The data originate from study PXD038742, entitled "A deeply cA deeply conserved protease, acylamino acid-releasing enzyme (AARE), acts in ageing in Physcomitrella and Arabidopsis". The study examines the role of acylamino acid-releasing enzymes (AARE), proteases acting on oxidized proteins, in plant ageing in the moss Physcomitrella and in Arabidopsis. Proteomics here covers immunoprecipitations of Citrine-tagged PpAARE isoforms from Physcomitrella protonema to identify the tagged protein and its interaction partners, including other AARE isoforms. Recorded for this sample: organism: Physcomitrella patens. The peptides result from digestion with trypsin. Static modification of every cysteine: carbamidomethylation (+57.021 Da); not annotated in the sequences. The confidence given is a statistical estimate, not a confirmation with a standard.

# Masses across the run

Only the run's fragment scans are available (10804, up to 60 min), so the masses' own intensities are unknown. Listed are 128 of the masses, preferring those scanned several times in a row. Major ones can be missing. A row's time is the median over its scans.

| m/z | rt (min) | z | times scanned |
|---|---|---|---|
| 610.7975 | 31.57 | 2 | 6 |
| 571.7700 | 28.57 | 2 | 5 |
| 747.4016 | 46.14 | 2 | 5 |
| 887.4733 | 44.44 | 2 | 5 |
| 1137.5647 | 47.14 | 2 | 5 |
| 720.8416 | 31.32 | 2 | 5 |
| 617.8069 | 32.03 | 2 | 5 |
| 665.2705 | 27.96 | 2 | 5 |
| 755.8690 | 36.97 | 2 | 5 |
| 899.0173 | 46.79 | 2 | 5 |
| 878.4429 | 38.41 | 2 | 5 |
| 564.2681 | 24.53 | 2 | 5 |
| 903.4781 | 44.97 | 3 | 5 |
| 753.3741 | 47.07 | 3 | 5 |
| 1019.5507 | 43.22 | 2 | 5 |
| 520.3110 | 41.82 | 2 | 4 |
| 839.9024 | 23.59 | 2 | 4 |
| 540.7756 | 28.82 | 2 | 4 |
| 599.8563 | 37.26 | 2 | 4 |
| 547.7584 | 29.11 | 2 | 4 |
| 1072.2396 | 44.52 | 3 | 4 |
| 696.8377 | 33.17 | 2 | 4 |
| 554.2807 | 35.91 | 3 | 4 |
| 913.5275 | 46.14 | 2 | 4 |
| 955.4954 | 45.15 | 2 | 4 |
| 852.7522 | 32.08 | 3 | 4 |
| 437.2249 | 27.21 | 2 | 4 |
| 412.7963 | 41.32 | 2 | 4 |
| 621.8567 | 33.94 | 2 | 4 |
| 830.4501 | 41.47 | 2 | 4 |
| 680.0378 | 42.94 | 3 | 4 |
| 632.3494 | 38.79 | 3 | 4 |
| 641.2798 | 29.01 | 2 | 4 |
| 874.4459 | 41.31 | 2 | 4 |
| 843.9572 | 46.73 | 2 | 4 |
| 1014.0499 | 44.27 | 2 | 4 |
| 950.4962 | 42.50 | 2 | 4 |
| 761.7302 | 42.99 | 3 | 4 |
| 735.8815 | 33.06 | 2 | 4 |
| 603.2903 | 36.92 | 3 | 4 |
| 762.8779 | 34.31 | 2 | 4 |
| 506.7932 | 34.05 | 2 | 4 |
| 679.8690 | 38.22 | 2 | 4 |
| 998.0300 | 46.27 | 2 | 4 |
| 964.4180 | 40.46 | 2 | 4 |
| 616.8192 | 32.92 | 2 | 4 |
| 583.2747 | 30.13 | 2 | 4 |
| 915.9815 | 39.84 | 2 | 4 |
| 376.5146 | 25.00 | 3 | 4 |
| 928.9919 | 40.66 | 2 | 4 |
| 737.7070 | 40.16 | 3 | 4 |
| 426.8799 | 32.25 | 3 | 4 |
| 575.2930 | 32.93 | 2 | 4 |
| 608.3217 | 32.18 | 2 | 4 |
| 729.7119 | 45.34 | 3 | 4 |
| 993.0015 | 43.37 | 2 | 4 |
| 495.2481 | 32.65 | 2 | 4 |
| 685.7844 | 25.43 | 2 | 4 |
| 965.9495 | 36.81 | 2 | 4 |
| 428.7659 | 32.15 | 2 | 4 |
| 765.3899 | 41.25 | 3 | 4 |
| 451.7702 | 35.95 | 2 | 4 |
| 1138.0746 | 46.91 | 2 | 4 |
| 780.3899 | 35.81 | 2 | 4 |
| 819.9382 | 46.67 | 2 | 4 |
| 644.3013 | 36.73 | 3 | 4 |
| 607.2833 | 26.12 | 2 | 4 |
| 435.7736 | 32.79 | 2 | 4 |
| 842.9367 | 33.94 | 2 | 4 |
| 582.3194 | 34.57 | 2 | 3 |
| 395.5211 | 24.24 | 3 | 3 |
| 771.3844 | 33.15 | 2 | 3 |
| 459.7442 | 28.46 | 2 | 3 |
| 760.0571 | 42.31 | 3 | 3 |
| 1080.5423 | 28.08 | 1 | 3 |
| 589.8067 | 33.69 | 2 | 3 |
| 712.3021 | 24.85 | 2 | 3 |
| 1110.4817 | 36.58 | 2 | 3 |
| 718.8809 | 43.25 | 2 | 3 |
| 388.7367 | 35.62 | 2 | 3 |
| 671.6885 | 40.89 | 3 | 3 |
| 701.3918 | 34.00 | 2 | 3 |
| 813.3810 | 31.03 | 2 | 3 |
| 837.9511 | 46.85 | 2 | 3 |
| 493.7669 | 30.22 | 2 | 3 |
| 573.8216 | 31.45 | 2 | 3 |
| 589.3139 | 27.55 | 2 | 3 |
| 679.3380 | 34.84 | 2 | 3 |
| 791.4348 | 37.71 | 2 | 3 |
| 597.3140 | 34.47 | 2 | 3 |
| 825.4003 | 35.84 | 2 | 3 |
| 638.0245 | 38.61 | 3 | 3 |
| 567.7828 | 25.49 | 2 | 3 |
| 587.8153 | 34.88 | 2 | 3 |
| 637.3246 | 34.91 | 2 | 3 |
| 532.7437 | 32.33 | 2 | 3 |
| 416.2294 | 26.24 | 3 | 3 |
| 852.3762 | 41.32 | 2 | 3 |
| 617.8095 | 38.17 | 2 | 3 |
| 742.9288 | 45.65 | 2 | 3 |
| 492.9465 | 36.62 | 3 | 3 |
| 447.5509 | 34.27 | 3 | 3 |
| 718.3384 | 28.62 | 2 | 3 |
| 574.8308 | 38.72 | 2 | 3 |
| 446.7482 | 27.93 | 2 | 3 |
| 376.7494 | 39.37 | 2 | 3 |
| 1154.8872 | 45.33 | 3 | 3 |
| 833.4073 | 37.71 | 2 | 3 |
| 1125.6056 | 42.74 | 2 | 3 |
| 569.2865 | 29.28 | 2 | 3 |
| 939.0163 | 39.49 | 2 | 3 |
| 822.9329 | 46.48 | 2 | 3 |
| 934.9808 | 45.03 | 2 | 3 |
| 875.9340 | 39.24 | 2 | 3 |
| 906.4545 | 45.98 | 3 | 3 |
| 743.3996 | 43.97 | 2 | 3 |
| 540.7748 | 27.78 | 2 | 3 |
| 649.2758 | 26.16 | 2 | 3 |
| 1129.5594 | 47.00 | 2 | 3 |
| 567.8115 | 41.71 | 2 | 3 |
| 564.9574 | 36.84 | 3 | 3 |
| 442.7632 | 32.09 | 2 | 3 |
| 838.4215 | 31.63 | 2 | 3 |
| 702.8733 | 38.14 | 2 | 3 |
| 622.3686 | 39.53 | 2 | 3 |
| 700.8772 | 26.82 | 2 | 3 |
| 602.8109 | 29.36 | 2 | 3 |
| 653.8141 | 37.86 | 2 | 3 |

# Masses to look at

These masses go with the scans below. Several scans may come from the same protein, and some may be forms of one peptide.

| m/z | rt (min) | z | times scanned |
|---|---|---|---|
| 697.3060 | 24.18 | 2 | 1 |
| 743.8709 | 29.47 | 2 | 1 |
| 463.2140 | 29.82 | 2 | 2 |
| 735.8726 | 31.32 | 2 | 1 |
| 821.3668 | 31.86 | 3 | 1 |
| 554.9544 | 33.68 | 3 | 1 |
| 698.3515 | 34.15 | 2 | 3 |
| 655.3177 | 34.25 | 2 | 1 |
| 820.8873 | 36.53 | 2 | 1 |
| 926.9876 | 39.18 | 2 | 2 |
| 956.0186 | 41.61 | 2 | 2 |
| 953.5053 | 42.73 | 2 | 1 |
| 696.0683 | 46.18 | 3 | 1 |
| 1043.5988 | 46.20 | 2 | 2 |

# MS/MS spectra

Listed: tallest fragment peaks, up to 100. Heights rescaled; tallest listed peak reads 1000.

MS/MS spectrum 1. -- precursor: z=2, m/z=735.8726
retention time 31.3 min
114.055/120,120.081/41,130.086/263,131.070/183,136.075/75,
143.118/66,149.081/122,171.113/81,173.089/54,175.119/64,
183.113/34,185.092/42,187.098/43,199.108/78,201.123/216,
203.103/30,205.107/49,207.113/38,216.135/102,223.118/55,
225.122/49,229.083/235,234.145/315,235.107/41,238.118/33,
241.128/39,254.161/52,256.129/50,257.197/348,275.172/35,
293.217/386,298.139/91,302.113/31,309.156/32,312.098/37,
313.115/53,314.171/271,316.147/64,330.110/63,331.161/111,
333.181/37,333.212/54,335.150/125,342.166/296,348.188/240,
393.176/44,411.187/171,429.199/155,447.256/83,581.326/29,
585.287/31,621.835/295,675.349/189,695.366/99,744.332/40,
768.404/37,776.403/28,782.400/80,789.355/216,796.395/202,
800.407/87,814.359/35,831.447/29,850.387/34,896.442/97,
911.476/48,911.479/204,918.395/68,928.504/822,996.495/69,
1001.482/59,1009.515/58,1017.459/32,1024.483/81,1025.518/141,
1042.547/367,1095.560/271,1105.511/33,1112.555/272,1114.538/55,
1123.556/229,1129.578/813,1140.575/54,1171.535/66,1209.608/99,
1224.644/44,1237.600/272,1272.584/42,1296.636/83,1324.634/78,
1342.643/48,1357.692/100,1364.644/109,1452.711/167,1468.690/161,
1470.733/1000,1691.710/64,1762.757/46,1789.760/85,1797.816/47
Best candidate: [Acetyl]-ADISNPRPMVNSK
Assignment confidence: 0.99
Explained peaks: y2 at 234.145 | y3 at 348.188 | y4 at 447.256 | y6 at 675.349 | y7 at 831.447 | y8 at 928.504 | y9 at 1042.547 | y10 at 1129.578 | y11++ at 621.835 | y12 at 1357.692 | b1 at 114.055 | b2 at 229.083 | b3 at 342.166 | b4 at 429.199 | b7 at 796.395 | b9 at 1024.483 | b10 at 1123.556 | b11 at 1237.600 | b12 at 1324.634 | y1-NH3 at 130.086 | y2-H2O at 216.135 | y3-NH3 at 331.161 | y8-NH3 at 911.476 | y9-NH3 at 1025.518 | y10-NH3 at 1112.555 | y11-H2O at 1224.644 | b4-H2O at 411.187 | a3 at 314.171 | a7 at 768.404 | a9 at 996.495 | a10 at 1095.560 | a11 at 1209.608 | a12 at 1296.636 | prec at 1470.733 | internal IS-H2O at 183.113 | internal IS at 201.123 | internal PR at 254.161 | internal PRPMV at 581.326 | internal PRPMVN at 695.366

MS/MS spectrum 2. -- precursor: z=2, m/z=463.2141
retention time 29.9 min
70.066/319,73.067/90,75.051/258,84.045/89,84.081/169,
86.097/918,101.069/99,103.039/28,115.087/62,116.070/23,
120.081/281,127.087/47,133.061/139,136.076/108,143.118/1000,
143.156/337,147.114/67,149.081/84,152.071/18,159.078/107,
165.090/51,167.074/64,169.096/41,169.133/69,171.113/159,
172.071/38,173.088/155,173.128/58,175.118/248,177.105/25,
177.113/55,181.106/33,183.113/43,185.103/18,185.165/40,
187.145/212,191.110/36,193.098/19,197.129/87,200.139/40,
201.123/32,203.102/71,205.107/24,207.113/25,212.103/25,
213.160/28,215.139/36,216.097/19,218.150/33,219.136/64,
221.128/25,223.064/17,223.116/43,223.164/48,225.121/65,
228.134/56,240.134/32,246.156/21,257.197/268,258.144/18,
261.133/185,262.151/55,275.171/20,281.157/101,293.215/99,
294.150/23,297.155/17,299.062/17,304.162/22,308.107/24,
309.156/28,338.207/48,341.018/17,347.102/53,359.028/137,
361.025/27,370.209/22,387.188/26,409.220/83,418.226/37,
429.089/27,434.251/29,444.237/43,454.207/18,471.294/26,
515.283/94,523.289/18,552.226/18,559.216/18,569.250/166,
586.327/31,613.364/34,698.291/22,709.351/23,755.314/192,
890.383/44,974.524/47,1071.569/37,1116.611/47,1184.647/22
Best candidate: GIGECFSR
Assignment confidence: 0.99
Explained peaks: y1 at 175.118 | y2 at 262.151 | y3 at 409.220 | y4 at 569.250 | y5 at 698.291 | y6 at 755.314 | b2 at 171.113 | b3 at 228.134 | y4-NH3 at 552.226 | a2 at 143.118 | a3 at 200.139 | prec-H2O++ at 454.207 | internal GEC at 347.102 | immonium E-H2O at 84.045 | immonium L/I at 86.097 | immonium F at 120.081

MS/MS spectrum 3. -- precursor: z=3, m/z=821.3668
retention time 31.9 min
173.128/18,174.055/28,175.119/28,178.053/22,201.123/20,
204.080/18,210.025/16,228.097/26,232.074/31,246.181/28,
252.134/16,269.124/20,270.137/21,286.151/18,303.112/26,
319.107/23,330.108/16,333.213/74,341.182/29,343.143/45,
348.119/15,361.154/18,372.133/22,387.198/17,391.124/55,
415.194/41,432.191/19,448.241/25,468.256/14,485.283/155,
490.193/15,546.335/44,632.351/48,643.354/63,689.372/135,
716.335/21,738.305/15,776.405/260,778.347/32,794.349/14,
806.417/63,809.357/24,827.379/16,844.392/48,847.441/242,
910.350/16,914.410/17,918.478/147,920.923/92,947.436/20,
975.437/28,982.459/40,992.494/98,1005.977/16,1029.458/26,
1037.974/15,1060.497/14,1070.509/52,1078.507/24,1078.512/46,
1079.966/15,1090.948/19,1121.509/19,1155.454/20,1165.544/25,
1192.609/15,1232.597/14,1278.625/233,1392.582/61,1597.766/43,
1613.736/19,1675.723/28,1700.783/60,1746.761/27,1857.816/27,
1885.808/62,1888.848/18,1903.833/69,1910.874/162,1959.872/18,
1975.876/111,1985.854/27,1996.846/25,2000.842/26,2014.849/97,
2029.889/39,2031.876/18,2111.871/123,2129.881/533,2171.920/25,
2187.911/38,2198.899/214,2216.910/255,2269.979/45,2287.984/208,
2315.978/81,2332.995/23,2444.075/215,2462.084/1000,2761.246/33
Best candidate: unknown

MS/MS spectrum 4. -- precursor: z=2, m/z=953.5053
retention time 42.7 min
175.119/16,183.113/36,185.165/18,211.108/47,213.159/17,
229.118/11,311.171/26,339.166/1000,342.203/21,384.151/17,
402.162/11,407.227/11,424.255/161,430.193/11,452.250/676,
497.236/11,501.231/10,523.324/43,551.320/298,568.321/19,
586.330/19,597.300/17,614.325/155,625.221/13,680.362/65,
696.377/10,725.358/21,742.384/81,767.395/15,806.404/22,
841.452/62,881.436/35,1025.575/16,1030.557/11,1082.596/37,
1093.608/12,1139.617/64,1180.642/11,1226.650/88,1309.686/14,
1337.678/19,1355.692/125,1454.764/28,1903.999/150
Best candidate: no peptide assigned

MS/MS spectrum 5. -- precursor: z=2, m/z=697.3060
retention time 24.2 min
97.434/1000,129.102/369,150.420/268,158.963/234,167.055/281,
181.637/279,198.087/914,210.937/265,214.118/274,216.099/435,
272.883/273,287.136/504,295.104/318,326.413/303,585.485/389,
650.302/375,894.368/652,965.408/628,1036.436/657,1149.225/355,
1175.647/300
Best candidate: GSAAAAAEDSSAEEK
Assignment confidence: 0.90
Explained peaks: y6 at 650.302 | y8 at 894.368 | y9 at 965.408 | y10 at 1036.436 | b3 at 216.099 | b4 at 287.136 | y1-H2O at 129.102 | b3-H2O at 198.087 | internal AAA at 214.118

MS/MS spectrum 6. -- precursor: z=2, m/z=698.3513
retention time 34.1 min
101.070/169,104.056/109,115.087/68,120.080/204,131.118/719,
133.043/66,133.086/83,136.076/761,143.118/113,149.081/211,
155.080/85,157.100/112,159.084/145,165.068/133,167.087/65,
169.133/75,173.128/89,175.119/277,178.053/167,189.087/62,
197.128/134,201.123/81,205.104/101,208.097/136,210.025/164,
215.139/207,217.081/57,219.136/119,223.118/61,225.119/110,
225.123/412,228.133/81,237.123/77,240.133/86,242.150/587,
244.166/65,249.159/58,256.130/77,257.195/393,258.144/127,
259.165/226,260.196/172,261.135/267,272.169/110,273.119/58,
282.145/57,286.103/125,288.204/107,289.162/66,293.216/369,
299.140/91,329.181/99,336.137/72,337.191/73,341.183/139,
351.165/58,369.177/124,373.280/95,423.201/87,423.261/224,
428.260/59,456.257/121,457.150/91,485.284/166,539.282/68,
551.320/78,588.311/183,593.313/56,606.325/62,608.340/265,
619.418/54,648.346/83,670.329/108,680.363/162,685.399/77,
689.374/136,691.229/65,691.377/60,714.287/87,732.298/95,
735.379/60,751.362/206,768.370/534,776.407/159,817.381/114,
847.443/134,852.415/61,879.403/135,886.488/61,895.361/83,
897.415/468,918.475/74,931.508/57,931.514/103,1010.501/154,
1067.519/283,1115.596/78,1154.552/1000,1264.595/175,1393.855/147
Best candidate: LQSGLECGGAYLK
Assignment confidence: 0.99
Explained peaks: y2 at 260.196 | y3 at 423.261 | y5 at 551.320 | y6 at 608.340 | y7 at 768.370 | y8 at 897.415 | y9 at 1010.501 | y10 at 1067.519 | y11 at 1154.552 | b2 at 242.150 | b3 at 329.181 | y8-H2O at 879.403 | y12-H2O at 1264.595 | b2-NH3 at 225.123 | b4-NH3 at 369.177 | internal SGL-H2O at 240.133 | internal SGL at 258.144 | internal QSG at 273.119 | immonium Q at 101.070 | immonium C(cam) at 133.043 | immonium Y at 136.076

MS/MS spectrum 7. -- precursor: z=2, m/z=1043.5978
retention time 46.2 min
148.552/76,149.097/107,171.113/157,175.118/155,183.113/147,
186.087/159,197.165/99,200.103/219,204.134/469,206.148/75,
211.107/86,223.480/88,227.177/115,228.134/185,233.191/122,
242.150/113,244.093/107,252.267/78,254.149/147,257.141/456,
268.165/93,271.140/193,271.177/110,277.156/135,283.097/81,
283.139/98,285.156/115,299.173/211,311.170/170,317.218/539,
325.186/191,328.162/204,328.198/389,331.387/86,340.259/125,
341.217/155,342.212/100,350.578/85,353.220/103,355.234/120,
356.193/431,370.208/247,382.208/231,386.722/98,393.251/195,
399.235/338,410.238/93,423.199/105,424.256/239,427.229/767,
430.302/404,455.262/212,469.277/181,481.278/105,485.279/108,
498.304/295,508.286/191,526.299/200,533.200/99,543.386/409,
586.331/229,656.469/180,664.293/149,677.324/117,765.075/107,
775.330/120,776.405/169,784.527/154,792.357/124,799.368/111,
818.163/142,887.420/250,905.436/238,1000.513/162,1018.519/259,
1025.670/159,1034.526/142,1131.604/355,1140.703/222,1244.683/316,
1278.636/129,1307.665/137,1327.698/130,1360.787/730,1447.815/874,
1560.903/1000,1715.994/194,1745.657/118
Best candidate: AVAGAGVLSGYDQLQILLLGK
Assignment confidence: 0.99
Explained peaks: y2 at 204.134 | y3 at 317.218 | y4 at 430.302 | y5 at 543.386 | y6 at 656.469 | y7 at 784.527 | y9 at 1025.670 | y10 at 1140.703 | y12 at 1360.787 | y13 at 1447.815 | y14 at 1560.903 | b2 at 171.113 | b3 at 242.150 | b4 at 299.173 | b5 at 370.208 | b6 at 427.229 | b7 at 526.299 | b7-H2O at 508.286 | a4 at 271.177 | a5 at 342.212 | a6 at 399.235 | a7 at 498.304 | internal GAG at 186.087 | internal AGA at 200.103 | internal VAG at 228.134 | internal GAGV at 285.156 | internal ILL at 340.259 | internal AGVL at 341.217 | internal LQI at 355.234

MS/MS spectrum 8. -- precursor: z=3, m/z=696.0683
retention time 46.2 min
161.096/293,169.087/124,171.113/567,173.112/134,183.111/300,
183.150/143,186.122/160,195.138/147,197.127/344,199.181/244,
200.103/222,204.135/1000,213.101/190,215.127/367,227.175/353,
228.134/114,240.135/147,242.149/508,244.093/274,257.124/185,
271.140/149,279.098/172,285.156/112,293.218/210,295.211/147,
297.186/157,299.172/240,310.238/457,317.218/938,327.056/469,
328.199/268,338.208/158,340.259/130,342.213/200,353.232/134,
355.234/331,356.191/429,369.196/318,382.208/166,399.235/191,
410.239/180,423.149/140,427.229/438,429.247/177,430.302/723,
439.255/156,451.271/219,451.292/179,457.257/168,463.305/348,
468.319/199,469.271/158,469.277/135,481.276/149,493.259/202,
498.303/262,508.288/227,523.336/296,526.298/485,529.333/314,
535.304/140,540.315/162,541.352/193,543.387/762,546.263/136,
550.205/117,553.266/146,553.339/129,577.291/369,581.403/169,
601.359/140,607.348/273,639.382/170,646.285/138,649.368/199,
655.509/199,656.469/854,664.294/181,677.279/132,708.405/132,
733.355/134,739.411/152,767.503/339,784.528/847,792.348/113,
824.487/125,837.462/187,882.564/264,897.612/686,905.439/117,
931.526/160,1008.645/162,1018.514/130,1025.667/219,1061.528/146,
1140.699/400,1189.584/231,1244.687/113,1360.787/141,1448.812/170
Same neutral mass as scan 7, in a different charge state and at about the same time. The peaks in common include that scan's y3, y4, y5, y6, y7, y9, y10 and y12.
Best candidate: AVAGAGVLSGYDQLQILLLGK
Assignment confidence: 0.99
Explained peaks: y2 at 204.135 | y3 at 317.218 | y4 at 430.302 | y5 at 543.387 | y6 at 656.469 | y7 at 784.528 | y8 at 897.612 | y9 at 1025.667 | y10 at 1140.699 | y12 at 1360.787 | b2 at 171.113 | b3 at 242.149 | b4 at 299.172 | b6 at 427.229 | b7 at 526.298 | b8 at 639.382 | b12 at 1061.528 | b13 at 1189.584 | y2-H2O at 186.122 | y7-NH3 at 767.503 | y9-NH3 at 1008.645 | b7-H2O at 508.288 | b9-H2O at 708.405 | a6 at 399.235 | a7 at 498.303 | internal AGA at 200.103 | internal VAG at 228.134 | internal AGAG at 257.124 | internal GAGV at 285.156 | internal ILL at 340.259 | internal LQI at 355.234 | internal SGYD at 423.149 | internal LQIL at 468.319

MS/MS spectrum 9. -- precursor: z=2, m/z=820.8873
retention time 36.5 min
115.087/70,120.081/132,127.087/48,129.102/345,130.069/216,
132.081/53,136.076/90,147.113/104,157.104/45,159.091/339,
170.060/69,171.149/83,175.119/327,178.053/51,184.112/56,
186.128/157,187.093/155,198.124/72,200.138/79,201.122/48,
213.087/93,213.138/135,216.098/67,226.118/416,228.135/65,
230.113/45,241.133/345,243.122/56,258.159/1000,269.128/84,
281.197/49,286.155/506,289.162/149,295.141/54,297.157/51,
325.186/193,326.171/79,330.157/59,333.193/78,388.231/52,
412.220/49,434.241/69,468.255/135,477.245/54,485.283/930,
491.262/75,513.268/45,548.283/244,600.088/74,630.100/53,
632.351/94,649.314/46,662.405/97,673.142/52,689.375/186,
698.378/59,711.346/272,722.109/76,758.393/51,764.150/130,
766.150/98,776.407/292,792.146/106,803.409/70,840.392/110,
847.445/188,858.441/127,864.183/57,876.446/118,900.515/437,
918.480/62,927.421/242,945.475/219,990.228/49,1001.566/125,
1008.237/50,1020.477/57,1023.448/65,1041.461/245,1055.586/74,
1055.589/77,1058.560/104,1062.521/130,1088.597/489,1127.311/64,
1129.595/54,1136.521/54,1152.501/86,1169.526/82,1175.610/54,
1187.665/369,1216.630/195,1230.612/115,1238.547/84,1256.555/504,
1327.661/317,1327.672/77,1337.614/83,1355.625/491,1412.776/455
Best candidate: WVVSQNSEYGGTWK
Assignment confidence: 0.99
Explained peaks: y1 at 147.113 | y2 at 333.193 | y3 at 434.241 | y4 at 491.262 | y5 at 548.283 | y6 at 711.346 | y7 at 840.392 | y8 at 927.421 | y9 at 1041.461 | y10 at 1169.526 | y11 at 1256.555 | y12 at 1355.625 | b2 at 286.155 | y1-H2O at 129.102 | y9-H2O at 1023.448 | y10-NH3 at 1152.501 | y11-H2O at 1238.547 | y12-H2O at 1337.614 | a2 at 258.159 | internal GGT at 216.098 | immonium Y at 136.076 | immonium W at 159.091

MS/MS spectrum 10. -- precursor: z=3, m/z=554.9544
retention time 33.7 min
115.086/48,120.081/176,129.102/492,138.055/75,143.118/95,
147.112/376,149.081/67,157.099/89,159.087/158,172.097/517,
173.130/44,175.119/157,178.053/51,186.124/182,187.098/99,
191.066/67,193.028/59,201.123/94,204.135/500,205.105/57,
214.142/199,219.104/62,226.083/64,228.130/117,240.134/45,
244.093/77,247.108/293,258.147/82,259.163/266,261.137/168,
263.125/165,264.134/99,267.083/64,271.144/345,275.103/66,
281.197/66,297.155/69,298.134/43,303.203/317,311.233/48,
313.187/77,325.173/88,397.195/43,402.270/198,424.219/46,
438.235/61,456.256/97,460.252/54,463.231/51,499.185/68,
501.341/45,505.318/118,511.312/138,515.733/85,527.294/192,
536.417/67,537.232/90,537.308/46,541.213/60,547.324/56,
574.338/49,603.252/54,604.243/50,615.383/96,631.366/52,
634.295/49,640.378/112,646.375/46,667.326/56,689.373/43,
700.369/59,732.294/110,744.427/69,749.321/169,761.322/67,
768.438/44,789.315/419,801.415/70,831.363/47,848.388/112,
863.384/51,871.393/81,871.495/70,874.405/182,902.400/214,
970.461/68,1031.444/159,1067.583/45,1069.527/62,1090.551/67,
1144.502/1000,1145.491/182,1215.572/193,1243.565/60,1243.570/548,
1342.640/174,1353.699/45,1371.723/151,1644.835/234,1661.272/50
Best candidate: QYGDREGIENVVVGK
Assignment confidence: 0.99
Explained peaks: y1 at 147.112 | y2 at 204.135 | y3 at 303.203 | y4 at 402.270 | y5 at 501.341 | y6 at 615.383 | y7 at 744.427 | y13 at 1371.723 | b6 at 749.321 | y1-H2O at 129.102 | y2-H2O at 186.124 | b2-NH3 at 275.103 | b5-NH3 at 603.252 | b6-NH3 at 732.294 | b7-NH3 at 789.315 | b8-NH3 at 902.400 | b9-NH3 at 1031.444 | b9-H2O++ at 515.733 | b10-H2O at 1144.502 | b10-NH3 at 1145.491 | b11-H2O at 1243.570 | b12-H2O at 1342.640 | a2 at 264.134 | internal NVV at 313.187
Looks chimeric with: ARLDAIQEGIKEGTAS, 3+, precursor 553.63. Ions: b4 at 456.256 | b5 at 527.294 | b6 at 640.378 | b7 at 768.438 | b10 at 1067.583

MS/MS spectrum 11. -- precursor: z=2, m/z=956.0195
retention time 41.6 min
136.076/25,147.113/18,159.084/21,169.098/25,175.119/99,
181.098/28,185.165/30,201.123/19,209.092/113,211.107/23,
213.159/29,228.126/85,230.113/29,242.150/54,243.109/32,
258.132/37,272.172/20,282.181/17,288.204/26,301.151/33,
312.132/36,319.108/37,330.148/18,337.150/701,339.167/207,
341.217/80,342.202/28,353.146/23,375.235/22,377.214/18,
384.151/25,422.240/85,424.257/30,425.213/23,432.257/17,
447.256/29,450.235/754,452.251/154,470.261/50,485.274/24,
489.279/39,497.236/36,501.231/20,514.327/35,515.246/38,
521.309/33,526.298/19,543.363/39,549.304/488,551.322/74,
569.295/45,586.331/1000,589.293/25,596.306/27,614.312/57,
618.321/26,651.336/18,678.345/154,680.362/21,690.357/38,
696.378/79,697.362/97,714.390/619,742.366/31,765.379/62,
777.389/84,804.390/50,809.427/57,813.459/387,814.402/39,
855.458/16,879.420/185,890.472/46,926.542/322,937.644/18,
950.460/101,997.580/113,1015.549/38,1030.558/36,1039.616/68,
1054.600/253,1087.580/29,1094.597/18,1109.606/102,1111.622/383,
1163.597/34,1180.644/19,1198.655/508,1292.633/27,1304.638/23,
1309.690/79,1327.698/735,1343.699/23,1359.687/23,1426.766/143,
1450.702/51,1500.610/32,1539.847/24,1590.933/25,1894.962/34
Best candidate: unknown

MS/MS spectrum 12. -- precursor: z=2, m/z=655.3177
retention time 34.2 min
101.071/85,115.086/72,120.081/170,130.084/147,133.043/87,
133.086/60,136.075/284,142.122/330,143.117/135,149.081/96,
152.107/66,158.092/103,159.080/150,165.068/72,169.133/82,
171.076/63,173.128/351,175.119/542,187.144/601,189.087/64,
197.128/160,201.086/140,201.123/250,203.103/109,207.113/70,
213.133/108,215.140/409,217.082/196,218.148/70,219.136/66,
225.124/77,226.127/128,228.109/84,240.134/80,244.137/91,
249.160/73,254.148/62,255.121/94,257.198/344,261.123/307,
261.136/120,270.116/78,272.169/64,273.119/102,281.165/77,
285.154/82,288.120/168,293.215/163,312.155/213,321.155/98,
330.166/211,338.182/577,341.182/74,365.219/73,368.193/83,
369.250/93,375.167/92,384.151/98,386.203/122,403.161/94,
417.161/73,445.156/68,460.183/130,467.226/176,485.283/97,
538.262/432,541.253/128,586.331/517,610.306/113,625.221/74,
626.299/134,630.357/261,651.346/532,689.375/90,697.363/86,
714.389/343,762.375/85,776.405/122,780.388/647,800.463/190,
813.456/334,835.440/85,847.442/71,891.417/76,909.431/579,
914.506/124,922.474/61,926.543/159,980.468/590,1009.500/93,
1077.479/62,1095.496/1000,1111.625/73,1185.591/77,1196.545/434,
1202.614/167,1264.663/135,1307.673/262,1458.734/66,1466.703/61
Best candidate: ITDAEELAEYR
Assignment confidence: 0.99
Explained peaks: y1 at 175.119 | y2 at 338.182 | y3 at 467.226 | y4 at 538.262 | y5 at 651.346 | y6 at 780.388 | y7 at 909.431 | y8 at 980.468 | y9 at 1095.496 | y10 at 1196.545 | b2 at 215.140 | b3 at 330.166 | y1-NH3 at 158.092 | y2-NH3 at 321.155 | y6-H2O at 762.375 | y7-H2O at 891.417 | y9-H2O at 1077.479 | b2-H2O at 197.128 | b3-H2O at 312.155 | a2 at 187.144 | internal TD-CO at 189.087 | internal AE at 201.086 | internal TD at 217.082 | internal TDA at 288.120 | internal TDAE at 417.161 | internal DAEE at 445.156 | immonium Y at 136.075

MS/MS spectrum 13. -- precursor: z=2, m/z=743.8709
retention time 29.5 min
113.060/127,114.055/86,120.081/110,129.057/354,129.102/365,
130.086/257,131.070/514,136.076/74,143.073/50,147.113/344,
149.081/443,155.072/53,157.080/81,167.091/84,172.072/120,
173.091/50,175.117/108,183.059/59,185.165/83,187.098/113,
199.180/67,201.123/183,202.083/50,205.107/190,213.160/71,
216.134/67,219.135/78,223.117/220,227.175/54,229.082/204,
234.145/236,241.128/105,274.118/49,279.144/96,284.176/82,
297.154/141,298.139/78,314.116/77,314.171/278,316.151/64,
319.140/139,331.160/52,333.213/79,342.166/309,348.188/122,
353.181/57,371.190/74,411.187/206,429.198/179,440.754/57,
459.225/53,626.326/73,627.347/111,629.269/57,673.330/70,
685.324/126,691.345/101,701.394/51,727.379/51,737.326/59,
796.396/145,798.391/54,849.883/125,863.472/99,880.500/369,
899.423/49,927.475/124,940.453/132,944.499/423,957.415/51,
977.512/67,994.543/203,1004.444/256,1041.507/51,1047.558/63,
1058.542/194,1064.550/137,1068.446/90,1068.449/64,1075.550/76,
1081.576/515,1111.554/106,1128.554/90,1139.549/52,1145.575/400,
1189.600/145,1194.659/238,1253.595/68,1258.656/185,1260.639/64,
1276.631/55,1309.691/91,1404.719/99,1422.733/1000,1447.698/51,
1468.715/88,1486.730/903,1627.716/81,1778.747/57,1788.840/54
Relative to scan 1, the neutral mass is about 16.00 Da heavier. The peaks in common include that scan's b1, b2, b3, b4, b7, y2 and y3. Shifted by that mass: scan 1's b10 to 1139.549, b11 to 1253.595, y6 to 691.345, y8 to 944.499, y9 to 1058.542.
Best candidate: [Acetyl]-ADISNPRPM[Oxidation]VNSK
Assignment confidence: 0.99
Explained peaks: y1 at 147.113 | y2 at 234.145 | y3 at 348.188 | y6 at 691.345 | y8 at 944.499 | y9 at 1058.542 | y10 at 1145.575 | y11 at 1258.656 | b1 at 114.055 | b2 at 229.082 | b3 at 342.166 | b4 at 429.198 | b7 at 796.396 | b10 at 1139.549 | b11 at 1253.595 | y1-H2O at 129.102 | y1-NH3 at 130.086 | y2-H2O at 216.134 | y3-NH3 at 331.160 | y6-CH4SO at 627.347 | y6-H2O at 673.330 | y8-CH4SO at 880.500 | y8-NH3 at 927.475 | y9-CH4SO at 994.543 | y9-NH3 at 1041.507 | y10-CH4SO at 1081.576 | y10-NH3 at 1128.554 | y11-CH4SO at 1194.659 | y12-CH4SO at 1309.691 | b4-H2O at 411.187 | b10-CH4SO at 1075.550 | b11-CH4SO at 1189.600 | b12-CH4SO at 1276.631 | a3 at 314.171 | a10 at 1111.554 | prec at 1486.730 | internal DIS-H2O at 298.139 | internal DIS at 316.151

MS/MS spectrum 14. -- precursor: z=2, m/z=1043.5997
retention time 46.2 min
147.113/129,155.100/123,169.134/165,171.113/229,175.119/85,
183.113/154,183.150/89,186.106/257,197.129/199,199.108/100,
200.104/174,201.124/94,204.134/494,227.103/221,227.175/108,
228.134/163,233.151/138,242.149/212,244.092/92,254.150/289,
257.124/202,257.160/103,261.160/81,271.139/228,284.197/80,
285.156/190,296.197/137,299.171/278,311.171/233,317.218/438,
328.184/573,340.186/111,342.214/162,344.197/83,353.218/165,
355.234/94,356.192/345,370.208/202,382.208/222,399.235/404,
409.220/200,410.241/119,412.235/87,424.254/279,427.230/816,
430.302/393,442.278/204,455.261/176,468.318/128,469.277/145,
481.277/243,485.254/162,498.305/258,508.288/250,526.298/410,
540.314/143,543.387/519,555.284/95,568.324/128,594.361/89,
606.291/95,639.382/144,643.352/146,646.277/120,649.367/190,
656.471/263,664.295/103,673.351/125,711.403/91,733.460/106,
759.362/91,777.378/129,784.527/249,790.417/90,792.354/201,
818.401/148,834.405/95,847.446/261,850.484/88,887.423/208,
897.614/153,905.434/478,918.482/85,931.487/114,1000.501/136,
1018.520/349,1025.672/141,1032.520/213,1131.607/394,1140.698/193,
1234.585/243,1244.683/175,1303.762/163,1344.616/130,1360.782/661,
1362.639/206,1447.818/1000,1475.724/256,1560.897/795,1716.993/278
The same neutral mass as scan 8, at another charge and at about the same time. Shared peaks include that scan's y4, y5, y6, y7, y8, y9, y10 and y12.
Best candidate: AVAGAGVLSGYDQLQILLLGK
Assignment confidence: 0.99
Explained peaks: y1 at 147.113 | y2 at 204.134 | y3 at 317.218 | y4 at 430.302 | y5 at 543.387 | y6 at 656.471 | y7 at 784.527 | y8 at 897.614 | y9 at 1025.672 | y10 at 1140.698 | y11 at 1303.762 | y12 at 1360.782 | y13 at 1447.818 | y14 at 1560.897 | y16 at 1716.993 | b2 at 171.113 | b3 at 242.149 | b4 at 299.171 | b5 at 370.208 | b6 at 427.230 | b7 at 526.298 | b8 at 639.382 | y16-NH3++ at 850.484 | b6-H2O at 409.220 | b7-H2O at 508.288 | a5 at 342.214 | a6 at 399.235 | a7 at 498.305 | internal AGA at 200.104 | internal VAG at 228.134 | internal AGAG at 257.124 | internal LLG at 284.197 | internal GAGV at 285.156 | internal LQI at 355.234 | internal LQIL at 468.318

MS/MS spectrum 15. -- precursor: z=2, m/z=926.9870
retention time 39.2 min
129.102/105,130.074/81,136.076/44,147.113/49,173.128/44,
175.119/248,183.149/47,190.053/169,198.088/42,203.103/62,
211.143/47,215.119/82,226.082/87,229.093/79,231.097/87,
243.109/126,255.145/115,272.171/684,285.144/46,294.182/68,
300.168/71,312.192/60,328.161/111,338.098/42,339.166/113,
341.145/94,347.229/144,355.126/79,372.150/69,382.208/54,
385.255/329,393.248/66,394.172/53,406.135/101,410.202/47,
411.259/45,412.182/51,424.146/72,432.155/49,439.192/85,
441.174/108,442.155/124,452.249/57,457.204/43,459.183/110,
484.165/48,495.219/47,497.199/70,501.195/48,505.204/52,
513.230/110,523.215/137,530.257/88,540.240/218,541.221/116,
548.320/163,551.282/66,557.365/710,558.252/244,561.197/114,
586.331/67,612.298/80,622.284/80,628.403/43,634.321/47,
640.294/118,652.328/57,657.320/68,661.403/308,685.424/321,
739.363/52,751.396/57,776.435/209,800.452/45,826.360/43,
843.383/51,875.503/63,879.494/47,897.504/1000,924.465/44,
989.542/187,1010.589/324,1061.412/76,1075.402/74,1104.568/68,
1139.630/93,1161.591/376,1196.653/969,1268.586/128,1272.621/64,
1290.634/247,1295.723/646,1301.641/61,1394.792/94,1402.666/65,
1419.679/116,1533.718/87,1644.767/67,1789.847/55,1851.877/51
Best candidate: TEGGNVVGELPDGAPITVK
Assignment confidence: 0.99
Explained peaks: y1 at 147.113 | y3 at 347.229 | y5 at 557.365 | y6 at 628.403 | y7 at 685.424 | y8 at 800.452 | y9 at 897.504 | y10 at 1010.589 | y11 at 1139.630 | y12 at 1196.653 | y13 at 1295.723 | y14 at 1394.792 | b2 at 231.097 | b5 at 459.183 | b6 at 558.252 | b7 at 657.320 | b9 at 843.383 | y1-H2O at 129.102 | y9-H2O at 879.494 | b5-H2O at 441.174 | b5-NH3 at 442.155 | b6-H2O at 540.240 | b6-NH3 at 541.221 | b7-NH3 at 640.294 | b9-NH3 at 826.360 | a2 at 203.103 | a6 at 530.257 | internal LP-CO at 183.149 | internal LP at 211.143 | internal GGN at 229.093 | internal PIT-H2O at 294.182 | internal PIT at 312.192 | internal GGNV at 328.161 | internal PDGA at 341.145 | internal PITV at 411.259 | internal PDGAPI at 551.282

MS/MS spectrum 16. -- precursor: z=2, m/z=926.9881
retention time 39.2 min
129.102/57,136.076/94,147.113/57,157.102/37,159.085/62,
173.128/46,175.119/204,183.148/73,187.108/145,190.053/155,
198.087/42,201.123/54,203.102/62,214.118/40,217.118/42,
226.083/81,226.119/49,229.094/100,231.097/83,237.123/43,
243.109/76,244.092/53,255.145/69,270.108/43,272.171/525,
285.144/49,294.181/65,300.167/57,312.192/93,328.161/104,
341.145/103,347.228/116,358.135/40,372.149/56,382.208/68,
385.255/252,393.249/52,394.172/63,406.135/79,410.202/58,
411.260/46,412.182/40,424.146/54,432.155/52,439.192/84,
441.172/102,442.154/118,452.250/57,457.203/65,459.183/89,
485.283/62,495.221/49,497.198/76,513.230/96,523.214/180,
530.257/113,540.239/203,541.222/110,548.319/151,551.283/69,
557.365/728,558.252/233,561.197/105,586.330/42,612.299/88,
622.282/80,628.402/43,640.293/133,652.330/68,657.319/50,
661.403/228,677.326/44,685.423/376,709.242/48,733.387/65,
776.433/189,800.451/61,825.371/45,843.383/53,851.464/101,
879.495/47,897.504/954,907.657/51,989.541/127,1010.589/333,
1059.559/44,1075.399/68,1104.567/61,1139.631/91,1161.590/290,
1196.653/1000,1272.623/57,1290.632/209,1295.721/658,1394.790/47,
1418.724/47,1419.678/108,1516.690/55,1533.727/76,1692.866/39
The same precursor as scan 15 and at about the same time. Recurring here: that scan's y7, y8, y9, y10, y11, y12, y13 and y14.
Best candidate: TEGGNVVGELPDGAPITVK
Assignment confidence: 0.99
Explained peaks: y1 at 147.113 | y3 at 347.228 | y5 at 557.365 | y6 at 628.402 | y7 at 685.423 | y8 at 800.451 | y9 at 897.504 | y10 at 1010.589 | y11 at 1139.631 | y12 at 1196.653 | y13 at 1295.721 | y14 at 1394.790 | b2 at 231.097 | b5 at 459.183 | b6 at 558.252 | b7 at 657.319 | b9 at 843.383 | y1-H2O at 129.102 | y9-H2O at 879.495 | b3-H2O at 270.108 | b5-H2O at 441.172 | b5-NH3 at 442.154 | b6-H2O at 540.239 | b6-NH3 at 541.222 | b7-NH3 at 640.293 | b9-H2O at 825.371 | a2 at 203.102 | a6 at 530.257 | internal TV-CO at 173.128 | internal TV at 201.123 | internal NV at 214.118 | internal EGG-H2O at 226.083 | internal GAP at 226.119 | internal GGN at 229.094 | internal EGG at 244.092 | internal PIT-H2O at 294.181 | internal PIT at 312.192 | internal GGNV at 328.161 | internal PDGA at 341.145 | internal EGGN at 358.135 | internal PITV at 411.260 | internal PDGAPI at 551.283

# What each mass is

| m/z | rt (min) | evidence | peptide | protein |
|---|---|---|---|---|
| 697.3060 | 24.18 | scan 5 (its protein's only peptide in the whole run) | GSAAAAAEDSSAEEK | DEAD-box RNA helicase (A9RTN8) (rests on one peptide) |
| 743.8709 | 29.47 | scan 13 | [Acetyl]-ADISNPRPM[Oxidation]VNSK | Replication factor A protein 3 (A9RQK1) |
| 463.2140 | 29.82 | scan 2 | GIGECFSR | ADP/ATP translocase (A0A2K1JJ03) |
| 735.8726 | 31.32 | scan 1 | [Acetyl]-ADISNPRPMVNSK | Replication factor A protein 3 (A9RQK1) |
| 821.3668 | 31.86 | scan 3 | not assigned | - |
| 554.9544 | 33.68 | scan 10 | QYGDREGIENVVVGK | Uncharacterized protein (A9RF36) |
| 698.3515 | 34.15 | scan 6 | LQSGLECGGAYLK | Calnexin (A0A2K1KUN5) |
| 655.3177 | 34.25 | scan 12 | ITDAEELAEYR | Uncharacterized protein (A9RF36) |
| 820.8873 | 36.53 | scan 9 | WVVSQNSEYGGTWK | Calnexin (A0A2K1KUN5) |
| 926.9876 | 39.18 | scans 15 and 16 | TEGGNVVGELPDGAPITVK | Replication factor A protein 3 (A9RQK1) |
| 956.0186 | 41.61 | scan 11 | not assigned | - |
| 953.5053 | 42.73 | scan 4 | not assigned | - |
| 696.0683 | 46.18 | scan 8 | AVAGAGVLSGYDQLQILLLGK | ADP/ATP translocase (A0A2K1JJ03) |
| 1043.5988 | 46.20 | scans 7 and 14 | AVAGAGVLSGYDQLQILLLGK | ADP/ATP translocase (A0A2K1JJ03) |

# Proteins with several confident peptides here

- Scans 1, 13, 15 and 16: 2 peptides of Replication factor A protein 3 (LOC112278338, A9RQK1, Physcomitrium patens). These scans cover residues 2-14 and 33-51 of its 109 residues.
- Scans 2, 7, 8 and 14: 2 peptides of ADP/ATP translocase (LOC112291271, A0A2K1JJ03, Physcomitrium patens). These scans cover residues 131-138 and 359-379 of its 386 residues.
- Scans 6 and 9: 2 peptides of Calnexin (LOC112279926, A0A2K1KUN5, Physcomitrium patens). These scans cover residues 45-58 and 104-116 of its 549 residues.
- Scans 10 and 12: 2 peptides of Uncharacterized protein (LOC112290657, A9RF36, Physcomitrium patens). These scans cover residues 71-81 and 318-332 of its 717 residues.